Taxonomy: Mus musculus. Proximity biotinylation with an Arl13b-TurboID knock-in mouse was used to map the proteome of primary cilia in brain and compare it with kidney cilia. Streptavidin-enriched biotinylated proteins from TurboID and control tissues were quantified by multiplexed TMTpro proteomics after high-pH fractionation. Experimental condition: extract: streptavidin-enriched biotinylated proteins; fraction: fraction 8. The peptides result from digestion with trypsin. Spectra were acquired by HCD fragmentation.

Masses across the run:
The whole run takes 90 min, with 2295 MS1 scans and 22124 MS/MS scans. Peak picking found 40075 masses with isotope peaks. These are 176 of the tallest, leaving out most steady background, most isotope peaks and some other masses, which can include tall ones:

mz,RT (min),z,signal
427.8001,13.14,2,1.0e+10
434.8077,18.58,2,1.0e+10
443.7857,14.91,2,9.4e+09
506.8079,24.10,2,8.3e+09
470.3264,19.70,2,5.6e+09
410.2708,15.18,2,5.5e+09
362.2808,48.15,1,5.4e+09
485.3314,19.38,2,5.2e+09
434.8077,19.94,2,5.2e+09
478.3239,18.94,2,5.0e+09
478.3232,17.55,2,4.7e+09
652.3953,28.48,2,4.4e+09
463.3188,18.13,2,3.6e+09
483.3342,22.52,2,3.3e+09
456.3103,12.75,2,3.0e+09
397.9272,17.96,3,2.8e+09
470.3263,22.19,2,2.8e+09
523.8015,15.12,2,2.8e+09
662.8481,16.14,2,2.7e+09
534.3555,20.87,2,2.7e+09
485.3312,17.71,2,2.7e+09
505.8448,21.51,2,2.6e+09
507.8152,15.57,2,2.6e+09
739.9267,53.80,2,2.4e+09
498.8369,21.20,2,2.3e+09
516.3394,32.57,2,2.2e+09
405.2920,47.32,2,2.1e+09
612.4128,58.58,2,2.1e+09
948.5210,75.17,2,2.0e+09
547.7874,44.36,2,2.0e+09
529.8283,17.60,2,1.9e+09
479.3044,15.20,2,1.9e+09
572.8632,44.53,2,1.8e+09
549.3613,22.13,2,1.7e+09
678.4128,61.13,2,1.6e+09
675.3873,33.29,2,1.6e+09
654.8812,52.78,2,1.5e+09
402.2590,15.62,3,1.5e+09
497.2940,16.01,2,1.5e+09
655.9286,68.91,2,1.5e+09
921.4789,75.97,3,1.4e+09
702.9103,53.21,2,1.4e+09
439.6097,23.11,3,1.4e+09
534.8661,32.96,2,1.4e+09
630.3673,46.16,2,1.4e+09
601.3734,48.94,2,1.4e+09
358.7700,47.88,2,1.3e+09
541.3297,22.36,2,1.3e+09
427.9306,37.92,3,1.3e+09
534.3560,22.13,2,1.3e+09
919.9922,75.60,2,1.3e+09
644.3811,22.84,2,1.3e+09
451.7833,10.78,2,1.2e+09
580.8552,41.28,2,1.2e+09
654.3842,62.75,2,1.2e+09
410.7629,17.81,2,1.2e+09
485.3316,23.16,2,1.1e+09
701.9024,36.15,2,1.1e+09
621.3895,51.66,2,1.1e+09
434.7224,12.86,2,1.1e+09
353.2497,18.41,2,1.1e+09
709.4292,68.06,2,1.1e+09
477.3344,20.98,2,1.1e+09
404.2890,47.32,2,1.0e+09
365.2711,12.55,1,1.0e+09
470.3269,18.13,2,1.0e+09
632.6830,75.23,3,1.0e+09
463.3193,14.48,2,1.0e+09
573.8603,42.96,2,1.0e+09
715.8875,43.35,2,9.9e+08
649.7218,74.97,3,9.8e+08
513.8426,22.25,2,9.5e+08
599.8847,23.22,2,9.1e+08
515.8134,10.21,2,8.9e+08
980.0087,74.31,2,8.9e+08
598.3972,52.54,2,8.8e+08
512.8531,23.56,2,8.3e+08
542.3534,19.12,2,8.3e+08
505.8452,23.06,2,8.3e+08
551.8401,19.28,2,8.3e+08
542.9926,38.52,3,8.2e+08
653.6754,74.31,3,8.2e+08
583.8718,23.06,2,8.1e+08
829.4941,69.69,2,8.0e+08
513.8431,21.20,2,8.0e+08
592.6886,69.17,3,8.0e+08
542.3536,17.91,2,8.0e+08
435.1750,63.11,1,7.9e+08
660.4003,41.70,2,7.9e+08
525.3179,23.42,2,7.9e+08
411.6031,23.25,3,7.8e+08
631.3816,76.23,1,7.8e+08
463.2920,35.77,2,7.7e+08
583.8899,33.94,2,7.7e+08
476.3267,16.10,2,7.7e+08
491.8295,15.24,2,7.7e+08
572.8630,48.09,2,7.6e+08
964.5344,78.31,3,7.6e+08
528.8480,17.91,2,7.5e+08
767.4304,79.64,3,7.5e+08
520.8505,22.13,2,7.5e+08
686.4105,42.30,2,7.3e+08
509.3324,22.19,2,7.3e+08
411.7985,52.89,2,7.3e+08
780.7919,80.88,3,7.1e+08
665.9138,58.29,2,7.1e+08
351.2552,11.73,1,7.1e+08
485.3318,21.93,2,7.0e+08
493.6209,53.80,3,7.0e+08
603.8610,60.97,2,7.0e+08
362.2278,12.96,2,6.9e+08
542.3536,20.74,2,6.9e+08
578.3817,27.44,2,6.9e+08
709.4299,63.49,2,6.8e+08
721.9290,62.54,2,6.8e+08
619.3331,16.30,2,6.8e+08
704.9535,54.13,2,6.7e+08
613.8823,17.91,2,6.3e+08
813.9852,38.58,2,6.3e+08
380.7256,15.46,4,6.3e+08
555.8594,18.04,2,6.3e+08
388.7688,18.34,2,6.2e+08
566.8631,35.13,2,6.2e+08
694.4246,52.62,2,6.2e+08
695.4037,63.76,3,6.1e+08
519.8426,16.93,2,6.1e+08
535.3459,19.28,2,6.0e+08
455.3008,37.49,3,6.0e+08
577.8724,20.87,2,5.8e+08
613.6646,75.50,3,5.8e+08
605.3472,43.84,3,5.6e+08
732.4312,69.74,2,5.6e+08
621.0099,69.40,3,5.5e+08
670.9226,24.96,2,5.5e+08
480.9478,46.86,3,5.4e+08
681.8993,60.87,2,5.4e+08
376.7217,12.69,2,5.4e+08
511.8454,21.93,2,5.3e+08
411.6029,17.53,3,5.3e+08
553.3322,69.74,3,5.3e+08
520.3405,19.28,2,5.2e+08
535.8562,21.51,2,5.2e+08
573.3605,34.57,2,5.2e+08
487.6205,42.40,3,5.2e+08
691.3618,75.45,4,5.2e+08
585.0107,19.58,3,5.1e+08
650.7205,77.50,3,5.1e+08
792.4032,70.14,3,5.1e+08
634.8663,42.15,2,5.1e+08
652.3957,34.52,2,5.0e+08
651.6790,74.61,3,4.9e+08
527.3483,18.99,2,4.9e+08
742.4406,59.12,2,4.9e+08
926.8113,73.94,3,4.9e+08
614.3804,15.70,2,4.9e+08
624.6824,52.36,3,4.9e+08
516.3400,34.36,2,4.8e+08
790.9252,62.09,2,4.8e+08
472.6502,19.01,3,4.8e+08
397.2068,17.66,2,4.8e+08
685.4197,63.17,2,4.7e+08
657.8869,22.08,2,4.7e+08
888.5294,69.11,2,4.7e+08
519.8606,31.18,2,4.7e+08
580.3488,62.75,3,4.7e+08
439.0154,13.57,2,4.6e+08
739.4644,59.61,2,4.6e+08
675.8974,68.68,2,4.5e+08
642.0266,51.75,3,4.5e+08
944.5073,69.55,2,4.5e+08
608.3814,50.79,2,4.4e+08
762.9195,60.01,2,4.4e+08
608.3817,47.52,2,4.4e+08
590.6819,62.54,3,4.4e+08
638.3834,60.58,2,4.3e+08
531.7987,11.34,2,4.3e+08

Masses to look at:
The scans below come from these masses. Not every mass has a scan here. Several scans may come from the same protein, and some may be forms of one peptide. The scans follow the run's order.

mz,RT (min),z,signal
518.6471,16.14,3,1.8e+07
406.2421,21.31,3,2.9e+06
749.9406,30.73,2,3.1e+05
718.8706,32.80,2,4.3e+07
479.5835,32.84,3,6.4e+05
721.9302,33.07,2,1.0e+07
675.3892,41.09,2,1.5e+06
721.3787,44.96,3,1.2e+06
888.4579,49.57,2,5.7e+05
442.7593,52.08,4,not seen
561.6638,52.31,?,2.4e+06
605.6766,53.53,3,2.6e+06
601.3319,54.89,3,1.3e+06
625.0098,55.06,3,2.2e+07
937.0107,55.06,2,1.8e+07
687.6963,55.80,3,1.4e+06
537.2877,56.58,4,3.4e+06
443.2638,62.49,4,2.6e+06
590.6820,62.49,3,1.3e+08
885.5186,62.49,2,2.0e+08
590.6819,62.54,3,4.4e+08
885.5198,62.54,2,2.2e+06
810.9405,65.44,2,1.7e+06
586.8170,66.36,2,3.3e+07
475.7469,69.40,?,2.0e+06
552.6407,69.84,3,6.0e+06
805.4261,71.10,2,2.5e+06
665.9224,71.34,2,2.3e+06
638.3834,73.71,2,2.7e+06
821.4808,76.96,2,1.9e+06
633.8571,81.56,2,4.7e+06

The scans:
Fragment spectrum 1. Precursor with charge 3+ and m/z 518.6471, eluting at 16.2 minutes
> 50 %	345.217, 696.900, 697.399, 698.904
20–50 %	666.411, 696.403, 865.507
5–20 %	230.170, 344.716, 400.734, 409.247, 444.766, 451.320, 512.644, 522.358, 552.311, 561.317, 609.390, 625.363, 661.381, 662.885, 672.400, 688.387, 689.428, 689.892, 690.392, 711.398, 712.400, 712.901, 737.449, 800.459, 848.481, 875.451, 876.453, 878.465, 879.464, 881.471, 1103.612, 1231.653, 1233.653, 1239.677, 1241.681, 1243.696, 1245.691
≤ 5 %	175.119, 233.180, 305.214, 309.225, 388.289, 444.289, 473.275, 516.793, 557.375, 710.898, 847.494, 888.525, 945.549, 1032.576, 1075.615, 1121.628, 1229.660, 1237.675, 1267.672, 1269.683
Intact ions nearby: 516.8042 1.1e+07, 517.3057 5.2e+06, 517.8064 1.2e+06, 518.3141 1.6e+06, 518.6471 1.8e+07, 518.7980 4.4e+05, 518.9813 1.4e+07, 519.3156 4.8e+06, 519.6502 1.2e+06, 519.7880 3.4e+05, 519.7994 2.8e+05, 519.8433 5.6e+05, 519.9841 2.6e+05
Candidates: {"[+304.2071]-RLDQAGSAK[+304.2071]": "99%"}
Protein: WASP family, member 3 (Wasf3, A0A571BF78)
Peak identities: y1 = 451.320, y2 = 522.358, y3 = 609.390, y4 = 666.411, y5 = 737.449, y6 = 865.507, b3 = 689.428, b3++ = 345.217, b4++ = 409.247, b5 = 888.525, b5++ = 444.766, b6 = 945.549, b6++ = 473.275, b7 = 1032.576, b7++ = 516.793, b8 = 1103.612, b8++ = 552.311, y6-H2O = 847.494, y6-NH3 = 848.481, y8-H2O = 1075.615, b2-NH3 = 557.375, b3-NH3 = 672.400, b4-NH3 = 800.459, b4-NH3++ = 400.734, prec-H2O+++ = 512.644, tag ion = 305.214

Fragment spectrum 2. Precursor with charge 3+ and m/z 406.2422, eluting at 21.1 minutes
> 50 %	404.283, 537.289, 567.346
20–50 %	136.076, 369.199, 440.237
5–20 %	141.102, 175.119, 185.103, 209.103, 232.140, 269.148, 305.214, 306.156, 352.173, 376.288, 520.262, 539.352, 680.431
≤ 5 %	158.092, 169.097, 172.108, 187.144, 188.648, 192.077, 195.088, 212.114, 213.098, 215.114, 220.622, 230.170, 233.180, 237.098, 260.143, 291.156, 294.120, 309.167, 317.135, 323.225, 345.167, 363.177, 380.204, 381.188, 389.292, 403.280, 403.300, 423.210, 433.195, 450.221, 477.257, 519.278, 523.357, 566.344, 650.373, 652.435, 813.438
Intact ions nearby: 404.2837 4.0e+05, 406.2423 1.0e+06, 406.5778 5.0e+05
Candidates: {"[+304.2071]-VYIPAHGR": "99%"}
Protein: WD repeat-containing protein 7 (Wdr7, Q920I9)
Peak identities: y1 = 175.119, y2 = 232.140, y3 = 369.199, y3++ = 185.103, y4 = 440.237, y4++ = 220.622, y5 = 537.289, y5++ = 269.148, y6 = 650.373, y7 = 813.438, b1 = 404.283, b2 = 567.346, b3 = 680.431, y1-NH3 = 158.092, y2-NH3 = 215.114, y3-NH3 = 352.173, y4-NH3 = 423.210, y5-NH3 = 520.262, a1 = 376.288, a2 = 539.352, a3 = 652.435, int(PA-CO) = 141.102, int(PA) = 169.097, int(HG) = 195.088, int(AH) = 209.103, int(PAH) = 306.156, int(PAHG) = 363.177, immonium Y = 136.076, tag ion = 305.214

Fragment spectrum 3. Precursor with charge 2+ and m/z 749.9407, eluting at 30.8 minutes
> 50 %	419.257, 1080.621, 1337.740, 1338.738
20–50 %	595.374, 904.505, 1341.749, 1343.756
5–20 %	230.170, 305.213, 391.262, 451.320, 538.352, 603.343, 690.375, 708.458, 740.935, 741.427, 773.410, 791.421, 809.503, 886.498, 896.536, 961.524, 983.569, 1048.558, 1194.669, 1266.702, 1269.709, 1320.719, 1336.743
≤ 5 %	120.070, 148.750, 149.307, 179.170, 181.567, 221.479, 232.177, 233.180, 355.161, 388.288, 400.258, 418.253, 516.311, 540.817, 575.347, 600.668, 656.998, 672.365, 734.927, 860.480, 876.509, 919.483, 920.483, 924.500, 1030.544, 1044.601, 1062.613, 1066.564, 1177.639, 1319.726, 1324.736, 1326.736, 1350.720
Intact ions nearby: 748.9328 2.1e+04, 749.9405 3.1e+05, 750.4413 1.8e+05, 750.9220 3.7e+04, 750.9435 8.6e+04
Candidates: {"[+304.2071]-NPSSTLGSK[+304.2071]": "99%"}
Protein: DCN1-like protein 3 (Dcun1d3, Q8K0V2)
Peak identities: y1 = 451.320, y2 = 538.352, y3 = 595.374, y4 = 708.458, y5 = 809.503, y6 = 896.536, y7 = 983.569, y8 = 1080.621, y8++ = 540.817, b1 = 419.257, b2 = 516.311, b3 = 603.343, b4 = 690.375, b5 = 791.421, b6 = 904.505, b7 = 961.524, b8 = 1048.558, y8-H2O = 1062.613, b4-H2O = 672.365, b5-H2O = 773.410, b6-H2O = 886.498, b8-H2O = 1030.544, a1 = 391.262, a3 = 575.347, a6 = 876.509, prec-H2O++ = 740.935, prec-NH3++ = 741.427, tag ion = 305.213

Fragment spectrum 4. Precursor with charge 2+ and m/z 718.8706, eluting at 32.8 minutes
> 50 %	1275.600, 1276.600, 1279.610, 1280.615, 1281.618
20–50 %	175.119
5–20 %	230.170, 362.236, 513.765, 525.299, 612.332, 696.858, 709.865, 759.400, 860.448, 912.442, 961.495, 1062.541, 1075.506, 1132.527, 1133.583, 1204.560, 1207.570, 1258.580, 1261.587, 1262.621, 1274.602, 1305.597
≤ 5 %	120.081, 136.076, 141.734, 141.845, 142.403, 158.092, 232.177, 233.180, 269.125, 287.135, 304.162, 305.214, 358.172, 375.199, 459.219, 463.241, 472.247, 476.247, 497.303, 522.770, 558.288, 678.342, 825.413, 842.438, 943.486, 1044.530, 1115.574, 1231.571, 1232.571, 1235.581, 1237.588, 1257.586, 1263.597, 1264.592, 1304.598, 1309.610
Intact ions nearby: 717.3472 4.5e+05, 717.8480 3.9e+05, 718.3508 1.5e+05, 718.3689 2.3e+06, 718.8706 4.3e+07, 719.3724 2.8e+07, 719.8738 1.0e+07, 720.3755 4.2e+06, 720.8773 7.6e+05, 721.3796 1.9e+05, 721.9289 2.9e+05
Candidates: {"[+304.2071]-GYSFTTTAER": "99%"}
Protein: Actin, cytoplasmic 2 (Actg1, P63260) (or a close relative)
Peak identities: y1 = 175.119, y2 = 304.162, y3 = 375.199, y4 = 476.247, y6 = 678.342, y7 = 825.413, y8 = 912.442, y9 = 1075.506, b1 = 362.236, b2 = 525.299, b3 = 612.332, b4 = 759.400, b5 = 860.448, b6 = 961.495, b7 = 1062.541, b8 = 1133.583, b9 = 1262.621, y1-NH3 = 158.092, y2-NH3 = 287.135, y3-NH3 = 358.172, y4-NH3 = 459.219, b5-H2O = 842.438, b6-H2O = 943.486, b7-H2O = 1044.530, b8-H2O = 1115.574, a2 = 497.303, prec-H2O++ = 709.865, immonium F = 120.081, immonium Y = 136.076, tag ion = 305.214

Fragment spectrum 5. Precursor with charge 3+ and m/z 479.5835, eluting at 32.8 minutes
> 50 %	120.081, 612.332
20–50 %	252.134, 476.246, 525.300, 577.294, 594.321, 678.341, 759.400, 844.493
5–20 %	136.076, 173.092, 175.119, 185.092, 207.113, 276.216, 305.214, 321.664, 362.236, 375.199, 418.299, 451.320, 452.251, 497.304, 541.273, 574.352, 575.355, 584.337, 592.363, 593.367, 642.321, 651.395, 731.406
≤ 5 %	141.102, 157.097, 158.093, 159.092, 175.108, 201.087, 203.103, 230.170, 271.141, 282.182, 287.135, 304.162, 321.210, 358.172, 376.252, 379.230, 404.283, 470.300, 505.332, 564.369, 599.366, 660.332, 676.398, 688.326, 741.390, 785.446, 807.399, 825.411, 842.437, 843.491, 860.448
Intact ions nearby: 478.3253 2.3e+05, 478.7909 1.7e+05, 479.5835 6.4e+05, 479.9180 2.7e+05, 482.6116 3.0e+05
The same neutral mass as scan 4, at another charge and at about the same time. Shared peaks include scan 4's b4, b5, y1, y2, y3, y4, y6 and y7.
Candidates: {"[+304.2071]-GYSFTTTAER": "99%"}
Protein: Actin, cytoplasmic 2 (Actg1, P63260) (or a close relative)
Peak identities: y1 = 175.119, y2 = 304.162, y3 = 375.199, y4 = 476.246, y5 = 577.294, y6 = 678.341, y7 = 825.411, b1 = 362.236, b2 = 525.300, b3 = 612.332, b4 = 759.400, b5 = 860.448, y1-NH3 = 158.093, y2-NH3 = 287.135, y3-NH3 = 358.172, y6-H2O = 660.332, y7-H2O = 807.399, b3-H2O = 594.321, b4-H2O = 741.390, b5-H2O = 842.437, a2 = 497.304, a3 = 584.337, a4 = 731.406, int(TA) = 173.092, int(TT-CO) = 175.108, int(TT-H2O) = 185.092, int(AE) = 201.087, int(TT) = 203.103, immonium F = 120.081, immonium Y = 136.076, tag ion = 305.214

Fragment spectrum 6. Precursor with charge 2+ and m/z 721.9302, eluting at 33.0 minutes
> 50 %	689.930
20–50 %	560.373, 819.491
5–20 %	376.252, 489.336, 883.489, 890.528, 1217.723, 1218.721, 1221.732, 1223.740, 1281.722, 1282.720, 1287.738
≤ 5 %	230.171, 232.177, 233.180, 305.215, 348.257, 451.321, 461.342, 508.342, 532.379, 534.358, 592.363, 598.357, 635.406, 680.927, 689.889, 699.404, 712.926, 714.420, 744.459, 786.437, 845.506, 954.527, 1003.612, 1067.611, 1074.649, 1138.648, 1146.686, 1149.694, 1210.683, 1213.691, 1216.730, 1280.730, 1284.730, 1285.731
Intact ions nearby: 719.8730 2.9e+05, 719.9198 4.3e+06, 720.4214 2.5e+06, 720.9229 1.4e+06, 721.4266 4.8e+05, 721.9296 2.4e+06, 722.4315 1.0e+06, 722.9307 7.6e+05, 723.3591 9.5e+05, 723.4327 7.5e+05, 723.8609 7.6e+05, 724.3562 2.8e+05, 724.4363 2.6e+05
Candidates: {"[+304.2071]-ALAPSTM[+15.9949]K[+304.2071]": "99%"}
Protein: Actin, cytoplasmic 2 (Actg1, P63260) (or a close relative)
Peak identities: y1 = 451.321, y2 = 598.357, y3 = 699.404, y4 = 786.437, y5 = 883.489, y6 = 954.527, y7 = 1067.611, b1 = 376.252, b2 = 489.336, b3 = 560.373, b5 = 744.459, b6 = 845.506, y2-CH4SO = 534.358, y3-CH4SO = 635.406, y5-CH4SO = 819.491, y6-CH4SO = 890.528, y7-CH4SO = 1003.612, a1 = 348.257, a2 = 461.342, a3 = 532.379, prec-CH4SO++ = 689.930, prec-H2O++ = 712.926, tag ion = 305.215

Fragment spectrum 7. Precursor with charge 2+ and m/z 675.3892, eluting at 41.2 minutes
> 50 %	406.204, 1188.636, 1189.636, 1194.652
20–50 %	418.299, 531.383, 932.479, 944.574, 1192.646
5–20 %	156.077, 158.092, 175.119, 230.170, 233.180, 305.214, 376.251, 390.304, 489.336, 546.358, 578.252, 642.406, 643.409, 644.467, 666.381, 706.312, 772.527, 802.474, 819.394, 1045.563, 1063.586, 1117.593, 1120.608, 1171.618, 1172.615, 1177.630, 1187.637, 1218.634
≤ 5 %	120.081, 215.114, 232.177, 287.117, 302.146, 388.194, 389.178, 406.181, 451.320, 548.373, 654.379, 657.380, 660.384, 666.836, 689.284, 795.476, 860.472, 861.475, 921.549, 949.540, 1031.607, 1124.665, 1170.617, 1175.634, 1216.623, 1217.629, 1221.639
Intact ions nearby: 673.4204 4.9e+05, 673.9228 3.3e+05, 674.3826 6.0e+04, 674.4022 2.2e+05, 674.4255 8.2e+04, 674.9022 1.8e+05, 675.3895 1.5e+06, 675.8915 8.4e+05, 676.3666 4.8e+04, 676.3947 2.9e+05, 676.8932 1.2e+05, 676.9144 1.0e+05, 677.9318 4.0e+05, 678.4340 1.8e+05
Candidates: {"[+304.2071]-LLIQGDSSGR": "99%"}
Protein: WD repeat-containing protein 7 (Wdr7, Q920I9)
Peak identities: y1 = 175.119, y4 = 406.204, y6 = 578.252, y7 = 706.312, y8 = 819.394, y9 = 932.479, b1 = 418.299, b2 = 531.383, b3 = 644.467, b4 = 772.527, b6 = 944.574, b7 = 1031.607, y1-NH3 = 158.092, y2-NH3 = 215.114, y3-NH3 = 302.146, y4-H2O = 388.194, y4-NH3 = 389.178, y7-NH3 = 689.284, a1 = 390.304, prec-H2O++ = 666.381, tag ion = 305.214

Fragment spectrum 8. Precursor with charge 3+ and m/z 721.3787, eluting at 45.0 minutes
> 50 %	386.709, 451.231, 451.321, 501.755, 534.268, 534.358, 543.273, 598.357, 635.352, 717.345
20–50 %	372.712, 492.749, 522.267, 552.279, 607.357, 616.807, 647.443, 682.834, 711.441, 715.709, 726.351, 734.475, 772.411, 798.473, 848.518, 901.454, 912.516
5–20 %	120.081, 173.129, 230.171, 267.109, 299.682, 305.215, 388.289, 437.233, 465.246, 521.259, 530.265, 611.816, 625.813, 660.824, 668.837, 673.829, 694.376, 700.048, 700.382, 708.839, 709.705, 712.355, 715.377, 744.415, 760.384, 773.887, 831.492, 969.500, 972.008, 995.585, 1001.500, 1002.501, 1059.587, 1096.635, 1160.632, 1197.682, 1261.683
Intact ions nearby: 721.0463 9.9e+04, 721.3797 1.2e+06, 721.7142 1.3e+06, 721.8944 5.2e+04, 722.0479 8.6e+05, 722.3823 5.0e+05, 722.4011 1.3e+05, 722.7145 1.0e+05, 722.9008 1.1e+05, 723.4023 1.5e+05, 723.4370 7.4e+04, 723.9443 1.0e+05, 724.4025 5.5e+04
Candidates: {"[+304.2071]-C[+57.0215]GIHETTFNSIM[+15.9949]K[+304.2071]": "99%"}
Protein: Actin, cytoplasmic 2 (Actg1, P63260) (or a close relative)
Peak identities: y1 = 451.321, y2 = 598.357, y2++ = 299.682, y3 = 711.441, y4 = 798.473, y5 = 912.516, y6 = 1059.587, y7 = 1160.632, y8 = 1261.683, b1 = 465.246, b2 = 522.267, b3 = 635.352, b4 = 772.411, b4++ = 386.709, b5 = 901.454, b5++ = 451.231, b6 = 1002.501, b6++ = 501.755, b7++ = 552.279, b8++ = 625.813, b9++ = 682.834, b10++ = 726.351, y2-CH4SO = 534.358, y3-CH4SO = 647.443, y4-CH4SO = 734.475, y5-CH4SO = 848.518, y6-CH4SO = 995.585, y7-CH4SO = 1096.635, y8-CH4SO = 1197.682, b6-H2O++ = 492.749, b7-H2O++ = 543.273, b8-H2O++ = 616.807, b9-H2O++ = 673.829, b10-H2O++ = 717.345, b11-H2O++ = 773.887, a3 = 607.357, a4 = 744.415, prec-CH4SO+++ = 700.048, prec-H2O+++ = 715.377, prec-NH3+++ = 715.709, int(HE) = 267.109, immonium F = 120.081, tag ion = 305.215, prec-CH4SO+++ isotope = 700.382

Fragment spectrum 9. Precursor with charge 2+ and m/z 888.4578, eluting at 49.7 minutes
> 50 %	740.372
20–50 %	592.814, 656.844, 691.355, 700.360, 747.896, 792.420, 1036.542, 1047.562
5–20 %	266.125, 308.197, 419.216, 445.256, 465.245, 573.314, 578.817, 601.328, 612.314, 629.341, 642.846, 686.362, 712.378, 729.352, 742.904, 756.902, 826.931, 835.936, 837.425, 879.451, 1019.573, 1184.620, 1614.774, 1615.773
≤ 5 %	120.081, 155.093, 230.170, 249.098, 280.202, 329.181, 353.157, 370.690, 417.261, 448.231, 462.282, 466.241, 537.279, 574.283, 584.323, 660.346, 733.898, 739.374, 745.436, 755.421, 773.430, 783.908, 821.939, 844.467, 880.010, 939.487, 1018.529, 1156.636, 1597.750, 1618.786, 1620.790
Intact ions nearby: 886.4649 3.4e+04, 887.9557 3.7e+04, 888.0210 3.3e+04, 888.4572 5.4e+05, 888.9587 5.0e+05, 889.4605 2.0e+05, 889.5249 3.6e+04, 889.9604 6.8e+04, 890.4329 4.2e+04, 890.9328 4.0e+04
Candidates: {"[+304.2071]-C[+57.0215]FQPPIHQSLASS": "99%"}
Protein: Cytoplasmic FMR1-interacting protein 1 (Cyfip1, Q7TMB8)
Peak identities: y7 = 729.352, y9 = 939.487, y10 = 1036.542, b1 = 465.245, b2 = 612.314, b3 = 740.372, b4 = 837.425, b6 = 1047.562, b7 = 1184.620, b7++ = 592.814, b8++ = 656.844, b9++ = 700.360, b10++ = 756.902, b11++ = 792.420, b12++ = 835.936, y6-H2O = 574.283, y10-H2O = 1018.529, b9-H2O++ = 691.355, b10-H2O++ = 747.896, b11-NH3++ = 783.908, b12-H2O++ = 826.931, a2 = 584.323, a3 = 712.378, a6 = 1019.573, prec-H2O++ = 879.451, int(HQ) = 266.125, int(PPI) = 308.197, int(QSL) = 329.181, int(HQS) = 353.157, int(PPIH) = 445.256, int(IHQS) = 466.241, int(PPIHQ) = 573.314, int(PPIHQS) = 660.346, immonium F = 120.081

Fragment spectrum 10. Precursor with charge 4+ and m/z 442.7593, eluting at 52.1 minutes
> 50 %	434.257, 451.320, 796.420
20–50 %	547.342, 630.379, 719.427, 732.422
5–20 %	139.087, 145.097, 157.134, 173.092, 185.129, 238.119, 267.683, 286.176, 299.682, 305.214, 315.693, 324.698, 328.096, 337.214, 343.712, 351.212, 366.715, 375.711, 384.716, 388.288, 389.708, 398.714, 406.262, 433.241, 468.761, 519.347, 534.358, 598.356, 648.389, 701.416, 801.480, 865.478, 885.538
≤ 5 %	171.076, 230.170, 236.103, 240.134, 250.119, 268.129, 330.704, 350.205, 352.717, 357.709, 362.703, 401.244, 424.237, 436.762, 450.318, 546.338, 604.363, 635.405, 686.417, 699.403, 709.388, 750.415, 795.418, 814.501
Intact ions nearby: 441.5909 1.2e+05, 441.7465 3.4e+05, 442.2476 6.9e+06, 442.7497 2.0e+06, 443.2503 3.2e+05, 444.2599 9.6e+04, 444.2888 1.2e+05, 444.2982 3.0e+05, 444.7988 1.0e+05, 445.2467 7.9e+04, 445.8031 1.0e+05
Relative to scan 6, the neutral mass is about 325.16 Da heavier. Recurring here: scan 6's y1, y2 and y3.
Candidates: {"[+304.2071]-EITALAPS[-18.0106]TM[+15.9949]K[+304.2071]": "90%"}
Protein: Actin, cytoplasmic 2 (Actg1, P63260) (or a close relative)
Peak identities: y1 = 451.320, y2 = 598.356, y2++ = 299.682, y3 = 699.403, y3++ = 350.205, y4++ = 384.716, y5 = 865.478, y5++ = 433.241, y6++ = 468.761, b1 = 434.257, b2 = 547.342, b3 = 648.389, b4 = 719.427, y2-CH4SO = 534.358, y2-CH4SO++ = 267.683, y3-CH4SO = 635.405, y4-H2O = 750.415, y4-CH4SO++ = 352.717, y4-H2O++ = 375.711, y5-CH4SO = 801.480, y5-CH4SO++ = 401.244, y5-H2O++ = 424.237, y6-CH4SO++ = 436.762, b3-H2O = 630.379, b4-H2O = 701.416, b5-H2O = 814.501, b6-H2O = 885.538, a1 = 406.262, a2 = 519.347, int(TA-CO) = 145.097, int(AL-CO) = 157.134, int(S[-18.0106]T) = 171.076, int(TA) = 173.092, int(AL) = 185.129, int(APS[-18.0106]) = 238.119, int(PS[-18.0106]T-H2O) = 250.119, int(PS[-18.0106]T) = 268.129, int(ITA) = 286.176, tag ion = 305.214

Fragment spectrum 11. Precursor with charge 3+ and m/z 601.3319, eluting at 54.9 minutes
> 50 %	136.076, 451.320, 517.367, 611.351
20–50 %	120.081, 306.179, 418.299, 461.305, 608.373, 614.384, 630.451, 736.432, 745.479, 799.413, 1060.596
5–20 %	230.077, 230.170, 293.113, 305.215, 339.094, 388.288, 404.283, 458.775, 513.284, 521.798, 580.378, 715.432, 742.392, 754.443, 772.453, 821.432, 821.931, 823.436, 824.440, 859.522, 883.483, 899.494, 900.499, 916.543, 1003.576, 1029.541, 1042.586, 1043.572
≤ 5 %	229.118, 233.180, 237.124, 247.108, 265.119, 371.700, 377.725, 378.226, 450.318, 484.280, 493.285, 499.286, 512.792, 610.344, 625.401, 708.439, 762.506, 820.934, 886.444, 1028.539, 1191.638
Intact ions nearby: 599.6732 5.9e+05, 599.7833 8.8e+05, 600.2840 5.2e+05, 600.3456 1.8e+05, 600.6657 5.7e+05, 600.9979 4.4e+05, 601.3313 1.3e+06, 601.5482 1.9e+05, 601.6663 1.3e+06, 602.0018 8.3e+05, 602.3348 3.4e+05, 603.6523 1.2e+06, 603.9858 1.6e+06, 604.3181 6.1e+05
Candidates: {"[+304.2071]-LVIDNGSGMC[+57.0215]K[+304.2071]": "99%"}
Protein: Actin, cytoplasmic 2 (Actg1, P63260)
Peak identities: y1 = 451.320, y2 = 611.351, y2++ = 306.179, y3 = 742.392, y3++ = 371.700, y4 = 799.413, y5 = 886.444, b1 = 418.299, b2 = 517.367, b3 = 630.451, b4 = 745.479, b5 = 859.522, b6 = 916.543, b7 = 1003.576, b8 = 1060.596, b9 = 1191.638, b8-H2O = 1042.586, b8-NH3 = 1043.572, int(ID) = 229.118, int(DN) = 230.077, tag ion = 305.215

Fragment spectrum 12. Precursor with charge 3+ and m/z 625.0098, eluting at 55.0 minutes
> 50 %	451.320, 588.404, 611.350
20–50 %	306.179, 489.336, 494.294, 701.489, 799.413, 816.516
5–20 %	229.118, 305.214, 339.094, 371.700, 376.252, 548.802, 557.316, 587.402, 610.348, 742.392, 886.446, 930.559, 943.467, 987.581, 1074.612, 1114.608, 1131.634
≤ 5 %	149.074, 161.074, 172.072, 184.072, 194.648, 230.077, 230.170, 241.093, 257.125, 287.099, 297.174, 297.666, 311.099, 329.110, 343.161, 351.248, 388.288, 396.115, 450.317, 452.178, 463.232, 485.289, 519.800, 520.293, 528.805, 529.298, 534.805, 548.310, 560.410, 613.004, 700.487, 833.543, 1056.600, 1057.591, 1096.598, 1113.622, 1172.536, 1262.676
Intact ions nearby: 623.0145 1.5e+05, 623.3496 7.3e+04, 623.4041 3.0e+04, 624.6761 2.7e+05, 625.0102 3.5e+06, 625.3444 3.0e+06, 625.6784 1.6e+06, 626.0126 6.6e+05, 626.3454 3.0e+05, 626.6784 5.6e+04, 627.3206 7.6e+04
Compared with scan 11, this peptide measures about 71.03 Da heavier. Shared peaks include that scan's y1, y2, y2++, y3, y3++, y4 and y5. Shifted by that mass: that scan's b1 to 489.336 (b2 here), b2 to 588.404 (b3 here), b3 to 701.489 (b4 here), b4 to 816.516 (b5 here), b5 to 930.559 (b6 here).
Candidates: {"[+304.2071]-ALVIDNGSGMC[+57.0215]K[+304.2071]": "99%"}
Protein: Actin, cytoplasmic 2 (Actg1, P63260)
Peak identities: y1 = 451.320, y2 = 611.350, y2++ = 306.179, y3 = 742.392, y3++ = 371.700, y4 = 799.413, y5 = 886.446, y6 = 943.467, y8 = 1172.536, b1 = 376.252, b2 = 489.336, b3 = 588.404, b4 = 701.489, b5 = 816.516, b6 = 930.559, b7 = 987.581, b8 = 1074.612, b9 = 1131.634, b10 = 1262.676, y2-NH3++ = 297.666, y6-H2O++ = 463.232, b8-H2O = 1056.600, b8-NH3 = 1057.591, b9-H2O = 1113.622, b9-NH3 = 1114.608, a3 = 560.410, int(NG) = 172.072, int(ID) = 229.118, int(DN) = 230.077, int(DNG) = 287.099, int(IDN) = 343.161, tag ion = 305.214

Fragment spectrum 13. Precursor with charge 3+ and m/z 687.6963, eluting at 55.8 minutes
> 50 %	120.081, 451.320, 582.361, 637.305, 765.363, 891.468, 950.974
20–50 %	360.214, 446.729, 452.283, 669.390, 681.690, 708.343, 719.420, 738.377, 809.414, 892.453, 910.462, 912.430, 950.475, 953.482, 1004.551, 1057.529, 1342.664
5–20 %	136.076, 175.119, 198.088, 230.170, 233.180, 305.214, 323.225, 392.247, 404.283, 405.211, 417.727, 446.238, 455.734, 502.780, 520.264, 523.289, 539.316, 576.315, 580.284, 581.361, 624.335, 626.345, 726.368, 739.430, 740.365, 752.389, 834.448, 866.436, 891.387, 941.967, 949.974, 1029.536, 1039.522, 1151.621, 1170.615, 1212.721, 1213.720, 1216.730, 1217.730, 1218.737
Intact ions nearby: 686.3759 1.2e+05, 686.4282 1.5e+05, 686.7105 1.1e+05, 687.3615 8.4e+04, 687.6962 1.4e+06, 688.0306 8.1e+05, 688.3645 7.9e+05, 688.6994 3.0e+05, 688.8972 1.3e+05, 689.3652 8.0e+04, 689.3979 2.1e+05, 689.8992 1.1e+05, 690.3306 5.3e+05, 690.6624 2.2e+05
Candidates: {"[+304.2071]-SMTNATFIGDHMK[+304.2071]": "99%"}
Protein: WD repeat-containing protein 7 (Wdr7, Q920I9)
Peak identities: y1 = 451.320, y2 = 582.361, y3 = 719.420, y3++ = 360.214, y4 = 834.448, y4++ = 417.727, y5 = 891.468, y5++ = 446.238, y6 = 1004.551, y6++ = 502.780, y7 = 1151.621, y7++ = 576.315, b1 = 392.247, b2 = 523.289, b3 = 624.335, b4 = 738.377, b5 = 809.414, b6 = 910.462, b7 = 1057.529, b8 = 1170.615, b10 = 1342.664, b11++ = 740.365, b6-H2O = 892.453, b7-H2O = 1039.522, a7 = 1029.536, prec-H2O+++ = 681.690, immonium F = 120.081, tag ion = 305.214

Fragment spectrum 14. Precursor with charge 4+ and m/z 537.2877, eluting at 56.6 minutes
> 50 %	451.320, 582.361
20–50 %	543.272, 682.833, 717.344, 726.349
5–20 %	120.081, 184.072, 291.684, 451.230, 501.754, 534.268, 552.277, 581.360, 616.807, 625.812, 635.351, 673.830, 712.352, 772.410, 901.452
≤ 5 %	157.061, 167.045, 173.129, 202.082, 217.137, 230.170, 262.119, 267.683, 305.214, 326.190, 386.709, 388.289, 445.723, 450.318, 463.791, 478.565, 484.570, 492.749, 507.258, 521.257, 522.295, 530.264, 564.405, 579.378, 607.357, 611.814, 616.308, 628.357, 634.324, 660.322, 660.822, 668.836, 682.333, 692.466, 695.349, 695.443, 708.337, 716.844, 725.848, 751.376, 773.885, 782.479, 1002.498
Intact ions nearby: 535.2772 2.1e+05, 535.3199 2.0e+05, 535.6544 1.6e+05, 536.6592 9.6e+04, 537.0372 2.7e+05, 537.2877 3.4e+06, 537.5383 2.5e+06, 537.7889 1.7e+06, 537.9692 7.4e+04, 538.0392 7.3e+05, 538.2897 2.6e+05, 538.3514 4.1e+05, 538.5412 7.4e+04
Relative to scan 8, the neutral mass is about 15.99 Da lighter. The peaks in common include scan 8's b5++, b6, b6++, b7++, b8++, b9++, b10++ and y1. Shifted by that mass, divided by the ion's charge: scan 8's y2 to 582.361, y2++ to 291.684, y3 to 695.443, y4 to 782.479.
Candidates: {"[+304.2071]-C[+57.0215]GIHETTFNSIMK[+304.2071]": "99%"}
Protein: Actin, cytoplasmic 2 (Actg1, P63260) (or a close relative)
Peak identities: y1 = 451.320, y2 = 582.361, y2++ = 291.684, y3 = 695.443, y4 = 782.479, y6++ = 522.295, b3 = 635.351, b4 = 772.410, b4++ = 386.709, b5 = 901.452, b5++ = 451.230, b6 = 1002.498, b6++ = 501.754, b7++ = 552.277, b8++ = 625.812, b9++ = 682.833, b10++ = 726.349, b6-H2O++ = 492.749, b7-H2O++ = 543.272, b8-H2O++ = 616.807, b9-H2O++ = 673.830, b10-H2O++ = 717.344, b11-H2O++ = 773.885, a3 = 607.357, int(NS-H2O) = 184.072, int(NS) = 202.082, int(FN) = 262.119, immonium F = 120.081, tag ion = 305.214

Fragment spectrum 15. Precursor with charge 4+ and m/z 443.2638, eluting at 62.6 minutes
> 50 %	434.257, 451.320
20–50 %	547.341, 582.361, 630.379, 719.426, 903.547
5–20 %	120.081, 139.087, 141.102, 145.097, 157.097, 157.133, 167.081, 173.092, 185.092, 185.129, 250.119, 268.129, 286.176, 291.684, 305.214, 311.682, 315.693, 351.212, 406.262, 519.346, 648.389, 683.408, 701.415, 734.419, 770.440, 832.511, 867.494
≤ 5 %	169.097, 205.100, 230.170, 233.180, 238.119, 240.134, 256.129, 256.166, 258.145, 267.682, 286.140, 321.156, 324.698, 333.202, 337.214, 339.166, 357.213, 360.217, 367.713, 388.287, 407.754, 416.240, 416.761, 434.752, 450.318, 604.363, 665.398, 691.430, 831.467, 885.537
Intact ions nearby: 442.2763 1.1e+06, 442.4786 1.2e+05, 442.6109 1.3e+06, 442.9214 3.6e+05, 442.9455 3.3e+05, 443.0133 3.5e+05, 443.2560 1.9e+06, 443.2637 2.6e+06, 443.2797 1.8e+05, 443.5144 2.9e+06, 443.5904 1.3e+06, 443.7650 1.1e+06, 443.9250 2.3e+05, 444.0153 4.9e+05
Relative to scan 10, this peptide measures about 2.02 Da heavier. Shared peaks include scan 10's b1, b2, b3, b4 and y1. Moved by the same mass: that scan's y5 to 867.494.
Candidates: {"[+304.2071]-EITALAPSTMK[+304.2071]": "99%"}
Protein: Actin, cytoplasmic 2 (Actg1, P63260) (or a close relative)
Peak identities: y1 = 451.320, y2 = 582.361, y2++ = 291.684, y3 = 683.408, y4 = 770.440, y5 = 867.494, b1 = 434.257, b2 = 547.341, b3 = 648.389, b4 = 719.426, b5 = 832.511, b6 = 903.547, y3-H2O = 665.398, y3-H2O++ = 333.202, b3-H2O = 630.379, b4-H2O = 701.415, b6-H2O = 885.537, a1 = 406.262, a2 = 519.346, a4 = 691.430, int(AP-CO) = 141.102, int(TA-CO) = 145.097, int(PS-CO) = 157.097, int(AL-CO) = 157.133, int(PS-H2O) = 167.081, int(AP) = 169.097, int(TA) = 173.092, int(PS) = 185.092, int(AL) = 185.129, int(APS-H2O) = 238.119, int(APS) = 256.129, int(ALA) = 256.166, int(PST-H2O) = 268.129, int(PST) = 286.140, int(ITA) = 286.176, int(TALA) = 357.213, tag ion = 305.214

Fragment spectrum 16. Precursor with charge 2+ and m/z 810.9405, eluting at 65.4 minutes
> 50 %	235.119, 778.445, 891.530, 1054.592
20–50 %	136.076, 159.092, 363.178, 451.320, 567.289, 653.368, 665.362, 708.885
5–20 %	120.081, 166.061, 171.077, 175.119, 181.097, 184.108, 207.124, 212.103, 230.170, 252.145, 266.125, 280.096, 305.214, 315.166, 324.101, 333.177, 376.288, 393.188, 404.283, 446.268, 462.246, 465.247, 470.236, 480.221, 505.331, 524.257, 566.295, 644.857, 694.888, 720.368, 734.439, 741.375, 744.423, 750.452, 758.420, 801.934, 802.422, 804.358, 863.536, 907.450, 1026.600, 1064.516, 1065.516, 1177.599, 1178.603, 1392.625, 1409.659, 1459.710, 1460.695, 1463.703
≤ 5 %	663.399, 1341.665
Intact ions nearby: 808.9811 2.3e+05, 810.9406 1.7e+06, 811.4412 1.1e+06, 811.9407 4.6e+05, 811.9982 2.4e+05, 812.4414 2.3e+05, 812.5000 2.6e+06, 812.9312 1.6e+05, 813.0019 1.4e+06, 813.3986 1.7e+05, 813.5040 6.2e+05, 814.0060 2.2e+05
Candidates: {"[+304.2071]-VTC[+57.0215]LLYPHQVS": "99%"}
Protein: WD repeat-containing protein 7 (Wdr7, Q920I9)
Peak identities: y3 = 333.177, y4 = 470.236, y5 = 567.289, b1 = 404.283, b2 = 505.331, b3 = 665.362, b4 = 778.445, b5 = 891.530, b6 = 1054.592, b8++ = 644.857, b9++ = 708.885, b10++ = 758.420, y3-H2O = 315.166, a1 = 376.288, a4 = 750.452, a5 = 863.536, a6 = 1026.600, prec-H2O++ = 801.934, prec-NH3++ = 802.422, int(PH-CO) = 207.124, int(PH) = 235.119, int(HQ) = 266.125, int(PHQ) = 363.178, int(PHQV) = 462.246, immonium Y = 136.076, tag ion = 305.214

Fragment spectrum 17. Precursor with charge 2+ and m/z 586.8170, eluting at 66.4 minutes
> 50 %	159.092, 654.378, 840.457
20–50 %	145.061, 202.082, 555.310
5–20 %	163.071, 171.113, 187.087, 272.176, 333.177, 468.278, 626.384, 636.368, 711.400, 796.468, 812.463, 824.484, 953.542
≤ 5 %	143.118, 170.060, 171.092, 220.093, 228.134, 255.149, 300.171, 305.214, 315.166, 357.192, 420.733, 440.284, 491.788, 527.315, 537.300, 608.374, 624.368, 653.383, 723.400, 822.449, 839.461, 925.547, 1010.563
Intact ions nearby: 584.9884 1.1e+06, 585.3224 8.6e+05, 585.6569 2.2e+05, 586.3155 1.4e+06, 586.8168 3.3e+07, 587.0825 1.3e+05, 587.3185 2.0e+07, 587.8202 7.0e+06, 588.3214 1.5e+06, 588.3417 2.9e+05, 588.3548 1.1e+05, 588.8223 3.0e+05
Candidates: {"[+304.2071]-YSVWIGGS": "99%"}
Protein: Actin, cytoplasmic 2 (Actg1, P63260) (or a close relative)
Peak identities: y2 = 163.071, y3 = 220.093, y4 = 333.177, b1 = 468.278, b2 = 555.310, b3 = 654.378, b4 = 840.457, b5 = 953.542, b6 = 1010.563, y2-H2O = 145.061, y3-H2O = 202.082, y4-H2O = 315.166, b2-H2O = 537.300, b3-H2O = 636.368, b4-H2O = 822.449, a1 = 440.284, a2 = 527.315, a3 = 626.384, a4 = 812.463, a5 = 925.547, int(IG-CO) = 143.118, int(IG) = 171.113, int(IGG) = 228.134, int(WI-CO) = 272.176, int(WI) = 300.171, int(WIG) = 357.192, immonium W = 159.092, tag ion = 305.214

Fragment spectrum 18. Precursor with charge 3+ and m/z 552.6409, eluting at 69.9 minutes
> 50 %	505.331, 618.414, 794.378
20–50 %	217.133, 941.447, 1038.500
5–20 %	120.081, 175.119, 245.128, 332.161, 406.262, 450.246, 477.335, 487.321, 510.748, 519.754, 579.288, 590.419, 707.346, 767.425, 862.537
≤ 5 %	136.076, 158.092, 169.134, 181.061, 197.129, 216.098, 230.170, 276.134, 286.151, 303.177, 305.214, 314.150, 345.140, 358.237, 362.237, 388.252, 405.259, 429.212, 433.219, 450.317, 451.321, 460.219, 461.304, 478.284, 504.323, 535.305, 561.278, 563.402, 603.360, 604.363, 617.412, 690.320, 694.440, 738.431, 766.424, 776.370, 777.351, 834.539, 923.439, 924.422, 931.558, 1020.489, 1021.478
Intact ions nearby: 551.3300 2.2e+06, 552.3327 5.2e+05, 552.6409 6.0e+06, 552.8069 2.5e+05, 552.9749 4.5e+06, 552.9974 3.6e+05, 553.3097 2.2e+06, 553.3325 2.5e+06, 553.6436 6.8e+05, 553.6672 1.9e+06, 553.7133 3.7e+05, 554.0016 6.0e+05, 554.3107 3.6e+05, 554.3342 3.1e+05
Candidates: {"[+304.2071]-TVLPFSQEFQR": "99%"}
Protein: Cytoplasmic FMR1-interacting protein 1 (Cyfip1, Q7TMB8)
Peak identities: y1 = 175.119, y2 = 303.177, y3 = 450.246, y4 = 579.288, y5 = 707.346, y6 = 794.378, y7 = 941.447, y8 = 1038.500, y8++ = 519.754, b1 = 406.262, b2 = 505.331, b3 = 618.414, b5 = 862.537, y1-NH3 = 158.092, y2-NH3 = 286.151, y3-NH3 = 433.219, y4-H2O = 561.278, y5-NH3 = 690.320, y6-H2O = 776.370, y6-NH3 = 777.351, y7-H2O = 923.439, y7-NH3 = 924.422, y8-H2O = 1020.489, y8-NH3 = 1021.478, y8-H2O++ = 510.748, b2-H2O = 487.321, b6-H2O = 931.558, a2 = 477.335, a3 = 590.419, a5 = 834.539, int(SQ) = 216.098, int(PF-CO) = 217.133, int(PF) = 245.128, int(FQ) = 276.134, int(PFS-H2O) = 314.150, int(PFS) = 332.161, int(SQE) = 345.140, int(PFSQ) = 460.219, immonium F = 120.081, tag ion = 305.214

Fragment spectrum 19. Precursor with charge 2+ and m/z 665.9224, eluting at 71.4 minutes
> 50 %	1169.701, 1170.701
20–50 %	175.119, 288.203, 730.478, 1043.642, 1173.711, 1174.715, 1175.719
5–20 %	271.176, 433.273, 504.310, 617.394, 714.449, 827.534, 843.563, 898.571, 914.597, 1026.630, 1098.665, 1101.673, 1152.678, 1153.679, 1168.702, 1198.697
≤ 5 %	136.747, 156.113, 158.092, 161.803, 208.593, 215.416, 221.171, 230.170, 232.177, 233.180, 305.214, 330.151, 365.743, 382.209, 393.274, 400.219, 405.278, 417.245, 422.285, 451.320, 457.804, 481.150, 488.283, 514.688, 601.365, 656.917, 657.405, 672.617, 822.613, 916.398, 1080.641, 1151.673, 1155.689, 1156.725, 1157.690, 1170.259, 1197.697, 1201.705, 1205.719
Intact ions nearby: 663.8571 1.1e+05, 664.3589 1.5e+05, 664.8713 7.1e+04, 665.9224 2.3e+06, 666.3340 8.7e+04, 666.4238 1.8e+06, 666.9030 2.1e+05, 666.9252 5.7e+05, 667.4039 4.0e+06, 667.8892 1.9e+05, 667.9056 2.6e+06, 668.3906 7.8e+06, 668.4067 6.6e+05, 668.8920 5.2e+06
Candidates: {"[+304.2071]-QALLLAELR": "99%"}
Protein: WD repeat-containing protein 7 (Wdr7, Q920I9)
Peak identities: y1 = 175.119, y2 = 288.203, y3 = 417.245, y4 = 488.283, y5 = 601.365, y6 = 714.449, y7 = 827.534, y8 = 898.571, b1 = 433.273, b2 = 504.310, b3 = 617.394, b4 = 730.478, b5 = 843.563, b6 = 914.597, b7 = 1043.642, b8 = 1156.725, y1-NH3 = 158.092, y2-NH3 = 271.176, y3-NH3 = 400.219, a1 = 405.278, prec-H2O++ = 656.917, prec-NH3++ = 657.405, tag ion = 305.214

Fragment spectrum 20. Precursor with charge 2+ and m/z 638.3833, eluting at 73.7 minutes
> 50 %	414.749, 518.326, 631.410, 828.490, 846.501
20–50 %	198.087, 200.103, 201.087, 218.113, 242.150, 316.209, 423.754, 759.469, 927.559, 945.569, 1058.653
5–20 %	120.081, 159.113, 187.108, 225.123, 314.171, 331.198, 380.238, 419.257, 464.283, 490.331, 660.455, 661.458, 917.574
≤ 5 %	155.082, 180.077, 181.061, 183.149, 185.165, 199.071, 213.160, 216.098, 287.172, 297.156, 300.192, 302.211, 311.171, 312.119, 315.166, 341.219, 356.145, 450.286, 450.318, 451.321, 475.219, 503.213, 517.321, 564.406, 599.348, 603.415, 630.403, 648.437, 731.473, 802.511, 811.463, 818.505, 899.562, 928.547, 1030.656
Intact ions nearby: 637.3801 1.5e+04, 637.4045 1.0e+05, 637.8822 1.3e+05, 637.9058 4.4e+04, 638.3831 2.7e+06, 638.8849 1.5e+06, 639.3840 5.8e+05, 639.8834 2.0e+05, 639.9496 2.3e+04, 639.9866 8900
Candidates: {"[+304.2071]-NVIQSVLQA": "99%"}
Protein: Cytoplasmic FMR1-interacting protein 1 (Cyfip1, Q7TMB8)
Peak identities: y2 = 218.113, y3 = 331.198, b1 = 419.257, b2 = 518.326, b3 = 631.410, b4 = 759.469, b5 = 846.501, b6 = 945.569, b7 = 1058.653, y2-H2O = 200.103, y2-NH3 = 201.087, y3-NH3 = 314.171, b5-H2O = 828.490, b6-H2O = 927.559, b6-NH3 = 928.547, a2 = 490.331, a3 = 603.415, a4 = 731.473, a5 = 818.505, a6 = 917.574, a7 = 1030.656, int(SV-CO) = 159.113, int(VI-CO) = 185.165, int(SV) = 187.108, int(QS-H2O) = 198.087, int(VI) = 213.160, int(QS) = 216.098, int(IQ) = 242.150, int(QSV-H2O) = 297.156, int(SVL) = 300.192, int(QSV) = 315.166, int(VIQ) = 341.219

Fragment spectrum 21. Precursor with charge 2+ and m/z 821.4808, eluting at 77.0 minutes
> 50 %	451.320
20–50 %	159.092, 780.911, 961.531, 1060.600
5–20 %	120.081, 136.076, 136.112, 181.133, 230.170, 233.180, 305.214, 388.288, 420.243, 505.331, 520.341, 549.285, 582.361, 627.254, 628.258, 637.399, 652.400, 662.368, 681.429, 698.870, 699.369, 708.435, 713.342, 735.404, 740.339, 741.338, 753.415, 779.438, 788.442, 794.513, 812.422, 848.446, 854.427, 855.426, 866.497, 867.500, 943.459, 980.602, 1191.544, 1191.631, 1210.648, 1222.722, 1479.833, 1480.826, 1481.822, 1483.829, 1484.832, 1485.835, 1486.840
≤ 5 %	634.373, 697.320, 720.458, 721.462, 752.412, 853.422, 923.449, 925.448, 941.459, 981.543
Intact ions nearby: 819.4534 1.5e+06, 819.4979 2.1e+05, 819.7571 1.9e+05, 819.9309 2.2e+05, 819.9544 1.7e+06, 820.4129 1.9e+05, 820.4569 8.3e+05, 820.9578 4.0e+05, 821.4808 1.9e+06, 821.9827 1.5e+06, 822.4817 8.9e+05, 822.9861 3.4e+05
Candidates: {"[+304.2071]-DELWLVMK[+304.2071]": "99%"}
Protein: Serine/threonine-protein kinase OSR1 (Oxsr1, Q6P9R2) (or a close relative)
Peak identities: y1 = 451.320, y2 = 582.361, y3 = 681.429, y4 = 794.513, y5 = 980.602, y7 = 1222.722, b1 = 420.243, b2 = 549.285, b3 = 662.368, b4 = 848.446, b5 = 961.531, b6 = 1060.600, b7 = 1191.631, a3 = 634.373, immonium W = 159.092, tag ion = 305.214

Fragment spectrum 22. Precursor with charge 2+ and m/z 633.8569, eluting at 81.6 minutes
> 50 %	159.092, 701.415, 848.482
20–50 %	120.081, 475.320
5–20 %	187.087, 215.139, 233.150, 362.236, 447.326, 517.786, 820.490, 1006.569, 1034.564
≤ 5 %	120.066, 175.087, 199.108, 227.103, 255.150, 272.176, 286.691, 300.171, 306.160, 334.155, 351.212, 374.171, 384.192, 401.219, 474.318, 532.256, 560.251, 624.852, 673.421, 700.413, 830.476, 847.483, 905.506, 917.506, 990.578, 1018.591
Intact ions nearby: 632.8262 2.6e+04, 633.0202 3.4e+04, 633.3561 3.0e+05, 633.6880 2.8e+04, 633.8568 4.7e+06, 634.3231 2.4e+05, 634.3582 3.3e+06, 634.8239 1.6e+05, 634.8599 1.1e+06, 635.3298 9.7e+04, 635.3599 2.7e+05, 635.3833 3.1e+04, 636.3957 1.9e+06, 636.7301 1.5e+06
Candidates: {"[+304.2071]-GIPEFWLT": "99%"}
Protein: Nucleosome assembly protein 1-like 1 (Nap1l1, P28656)
Peak identities: y1 = 120.066, y2 = 233.150, b1 = 362.236, b2 = 475.320, b4 = 701.415, b5 = 848.482, b6 = 1034.564, y2-H2O = 215.139, y3-H2O = 401.219, b5-H2O = 830.476, a2 = 447.326, a4 = 673.421, a5 = 820.490, a6 = 1006.569, prec-H2O++ = 624.852, int(PE-CO) = 199.108, int(PE) = 227.103, int(WL-CO) = 272.176, int(WL) = 300.171, int(FW-CO) = 306.160, int(FW) = 334.155, int(PEF) = 374.171, int(PEFW) = 560.251, immonium F = 120.081, immonium W = 159.092

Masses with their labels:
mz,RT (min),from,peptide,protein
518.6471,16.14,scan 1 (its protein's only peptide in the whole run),[+304.2071]-RLDQAGSAK[+304.2071],Wasf3 (rests on one peptide)
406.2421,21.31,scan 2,[+304.2071]-VYIPAHGR,Wdr7
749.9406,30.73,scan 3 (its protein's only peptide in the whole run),[+304.2071]-NPSSTLGSK[+304.2071],Dcun1d3 (rests on one peptide)
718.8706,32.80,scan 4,[+304.2071]-GYSFTTTAER,Actg1 (or a close relative)
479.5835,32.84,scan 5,[+304.2071]-GYSFTTTAER,Actg1 (or a close relative)
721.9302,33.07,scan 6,[+304.2071]-ALAPSTM[+15.9949]K[+304.2071],Actg1 (or a close relative)
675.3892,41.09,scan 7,[+304.2071]-LLIQGDSSGR,Wdr7
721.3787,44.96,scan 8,[+304.2071]-C[+57.0215]GIHETTFNSIM[+15.9949]K[+304.2071],Actg1 (or a close relative)
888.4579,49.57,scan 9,[+304.2071]-C[+57.0215]FQPPIHQSLASS,Cyfip1
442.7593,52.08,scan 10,[+304.2071]-EITALAPS[-18.0106]TM[+15.9949]K[+304.2071],Actg1 (or a close relative)
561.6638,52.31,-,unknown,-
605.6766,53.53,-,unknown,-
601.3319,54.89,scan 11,[+304.2071]-LVIDNGSGMC[+57.0215]K[+304.2071],Actg1
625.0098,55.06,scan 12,[+304.2071]-ALVIDNGSGMC[+57.0215]K[+304.2071],Actg1
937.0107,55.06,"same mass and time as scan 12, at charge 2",[+304.2071]-ALVIDNGSGMC[+57.0215]K[+304.2071],Actg1
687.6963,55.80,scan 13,[+304.2071]-SMTNATFIGDHMK[+304.2071],Wdr7
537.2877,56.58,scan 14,[+304.2071]-C[+57.0215]GIHETTFNSIMK[+304.2071],Actg1 (or a close relative)
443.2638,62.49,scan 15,[+304.2071]-EITALAPSTMK[+304.2071],Actg1 (or a close relative)
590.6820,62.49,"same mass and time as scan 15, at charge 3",[+304.2071]-EITALAPSTMK[+304.2071],Actg1 (or a close relative)
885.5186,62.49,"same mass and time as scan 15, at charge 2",[+304.2071]-EITALAPSTMK[+304.2071],Actg1 (or a close relative)
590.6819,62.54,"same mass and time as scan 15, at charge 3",[+304.2071]-EITALAPSTMK[+304.2071],Actg1 (or a close relative)
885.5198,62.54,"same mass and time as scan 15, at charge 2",[+304.2071]-EITALAPSTMK[+304.2071],Actg1 (or a close relative)
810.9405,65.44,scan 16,[+304.2071]-VTC[+57.0215]LLYPHQVS,Wdr7
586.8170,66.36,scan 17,[+304.2071]-YSVWIGGS,Actg1 (or a close relative)
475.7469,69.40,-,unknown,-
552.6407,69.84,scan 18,[+304.2071]-TVLPFSQEFQR,Cyfip1
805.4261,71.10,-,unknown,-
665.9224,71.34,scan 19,[+304.2071]-QALLLAELR,Wdr7
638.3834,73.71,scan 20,[+304.2071]-NVIQSVLQA,Cyfip1
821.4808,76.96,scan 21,[+304.2071]-DELWLVMK[+304.2071],Oxsr1 (or a close relative)
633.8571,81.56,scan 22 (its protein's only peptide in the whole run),[+304.2071]-GIPEFWLT,Nap1l1 (rests on one peptide)

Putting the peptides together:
- Scans 2, 7, 13, 16 and 19: 5 peptides of WD repeat-containing protein 7 (Wdr7, Q920I9). These scans cover residues 343-352, 413-420, 467-477, 903-915 and 1027-1035 of its 1489 residues.
- Scans 4, 5, 6, 8, 10, 11, 12, 14, 15 and 17: 7 peptides of Actin, cytoplasmic 2 (Actg1, P63260). These scans cover residues 7-18, 197-206, 272-284, 316-326 and 337-344 of its 375 residues. 5 of the peptides could also come from a close relative.
- Scans 9, 18 and 20: 3 peptides of Cytoplasmic FMR1-interacting protein 1 (Cyfip1, Q7TMB8). These scans cover residues 505-513, 867-877 and 1241-1253 of its 1253 residues.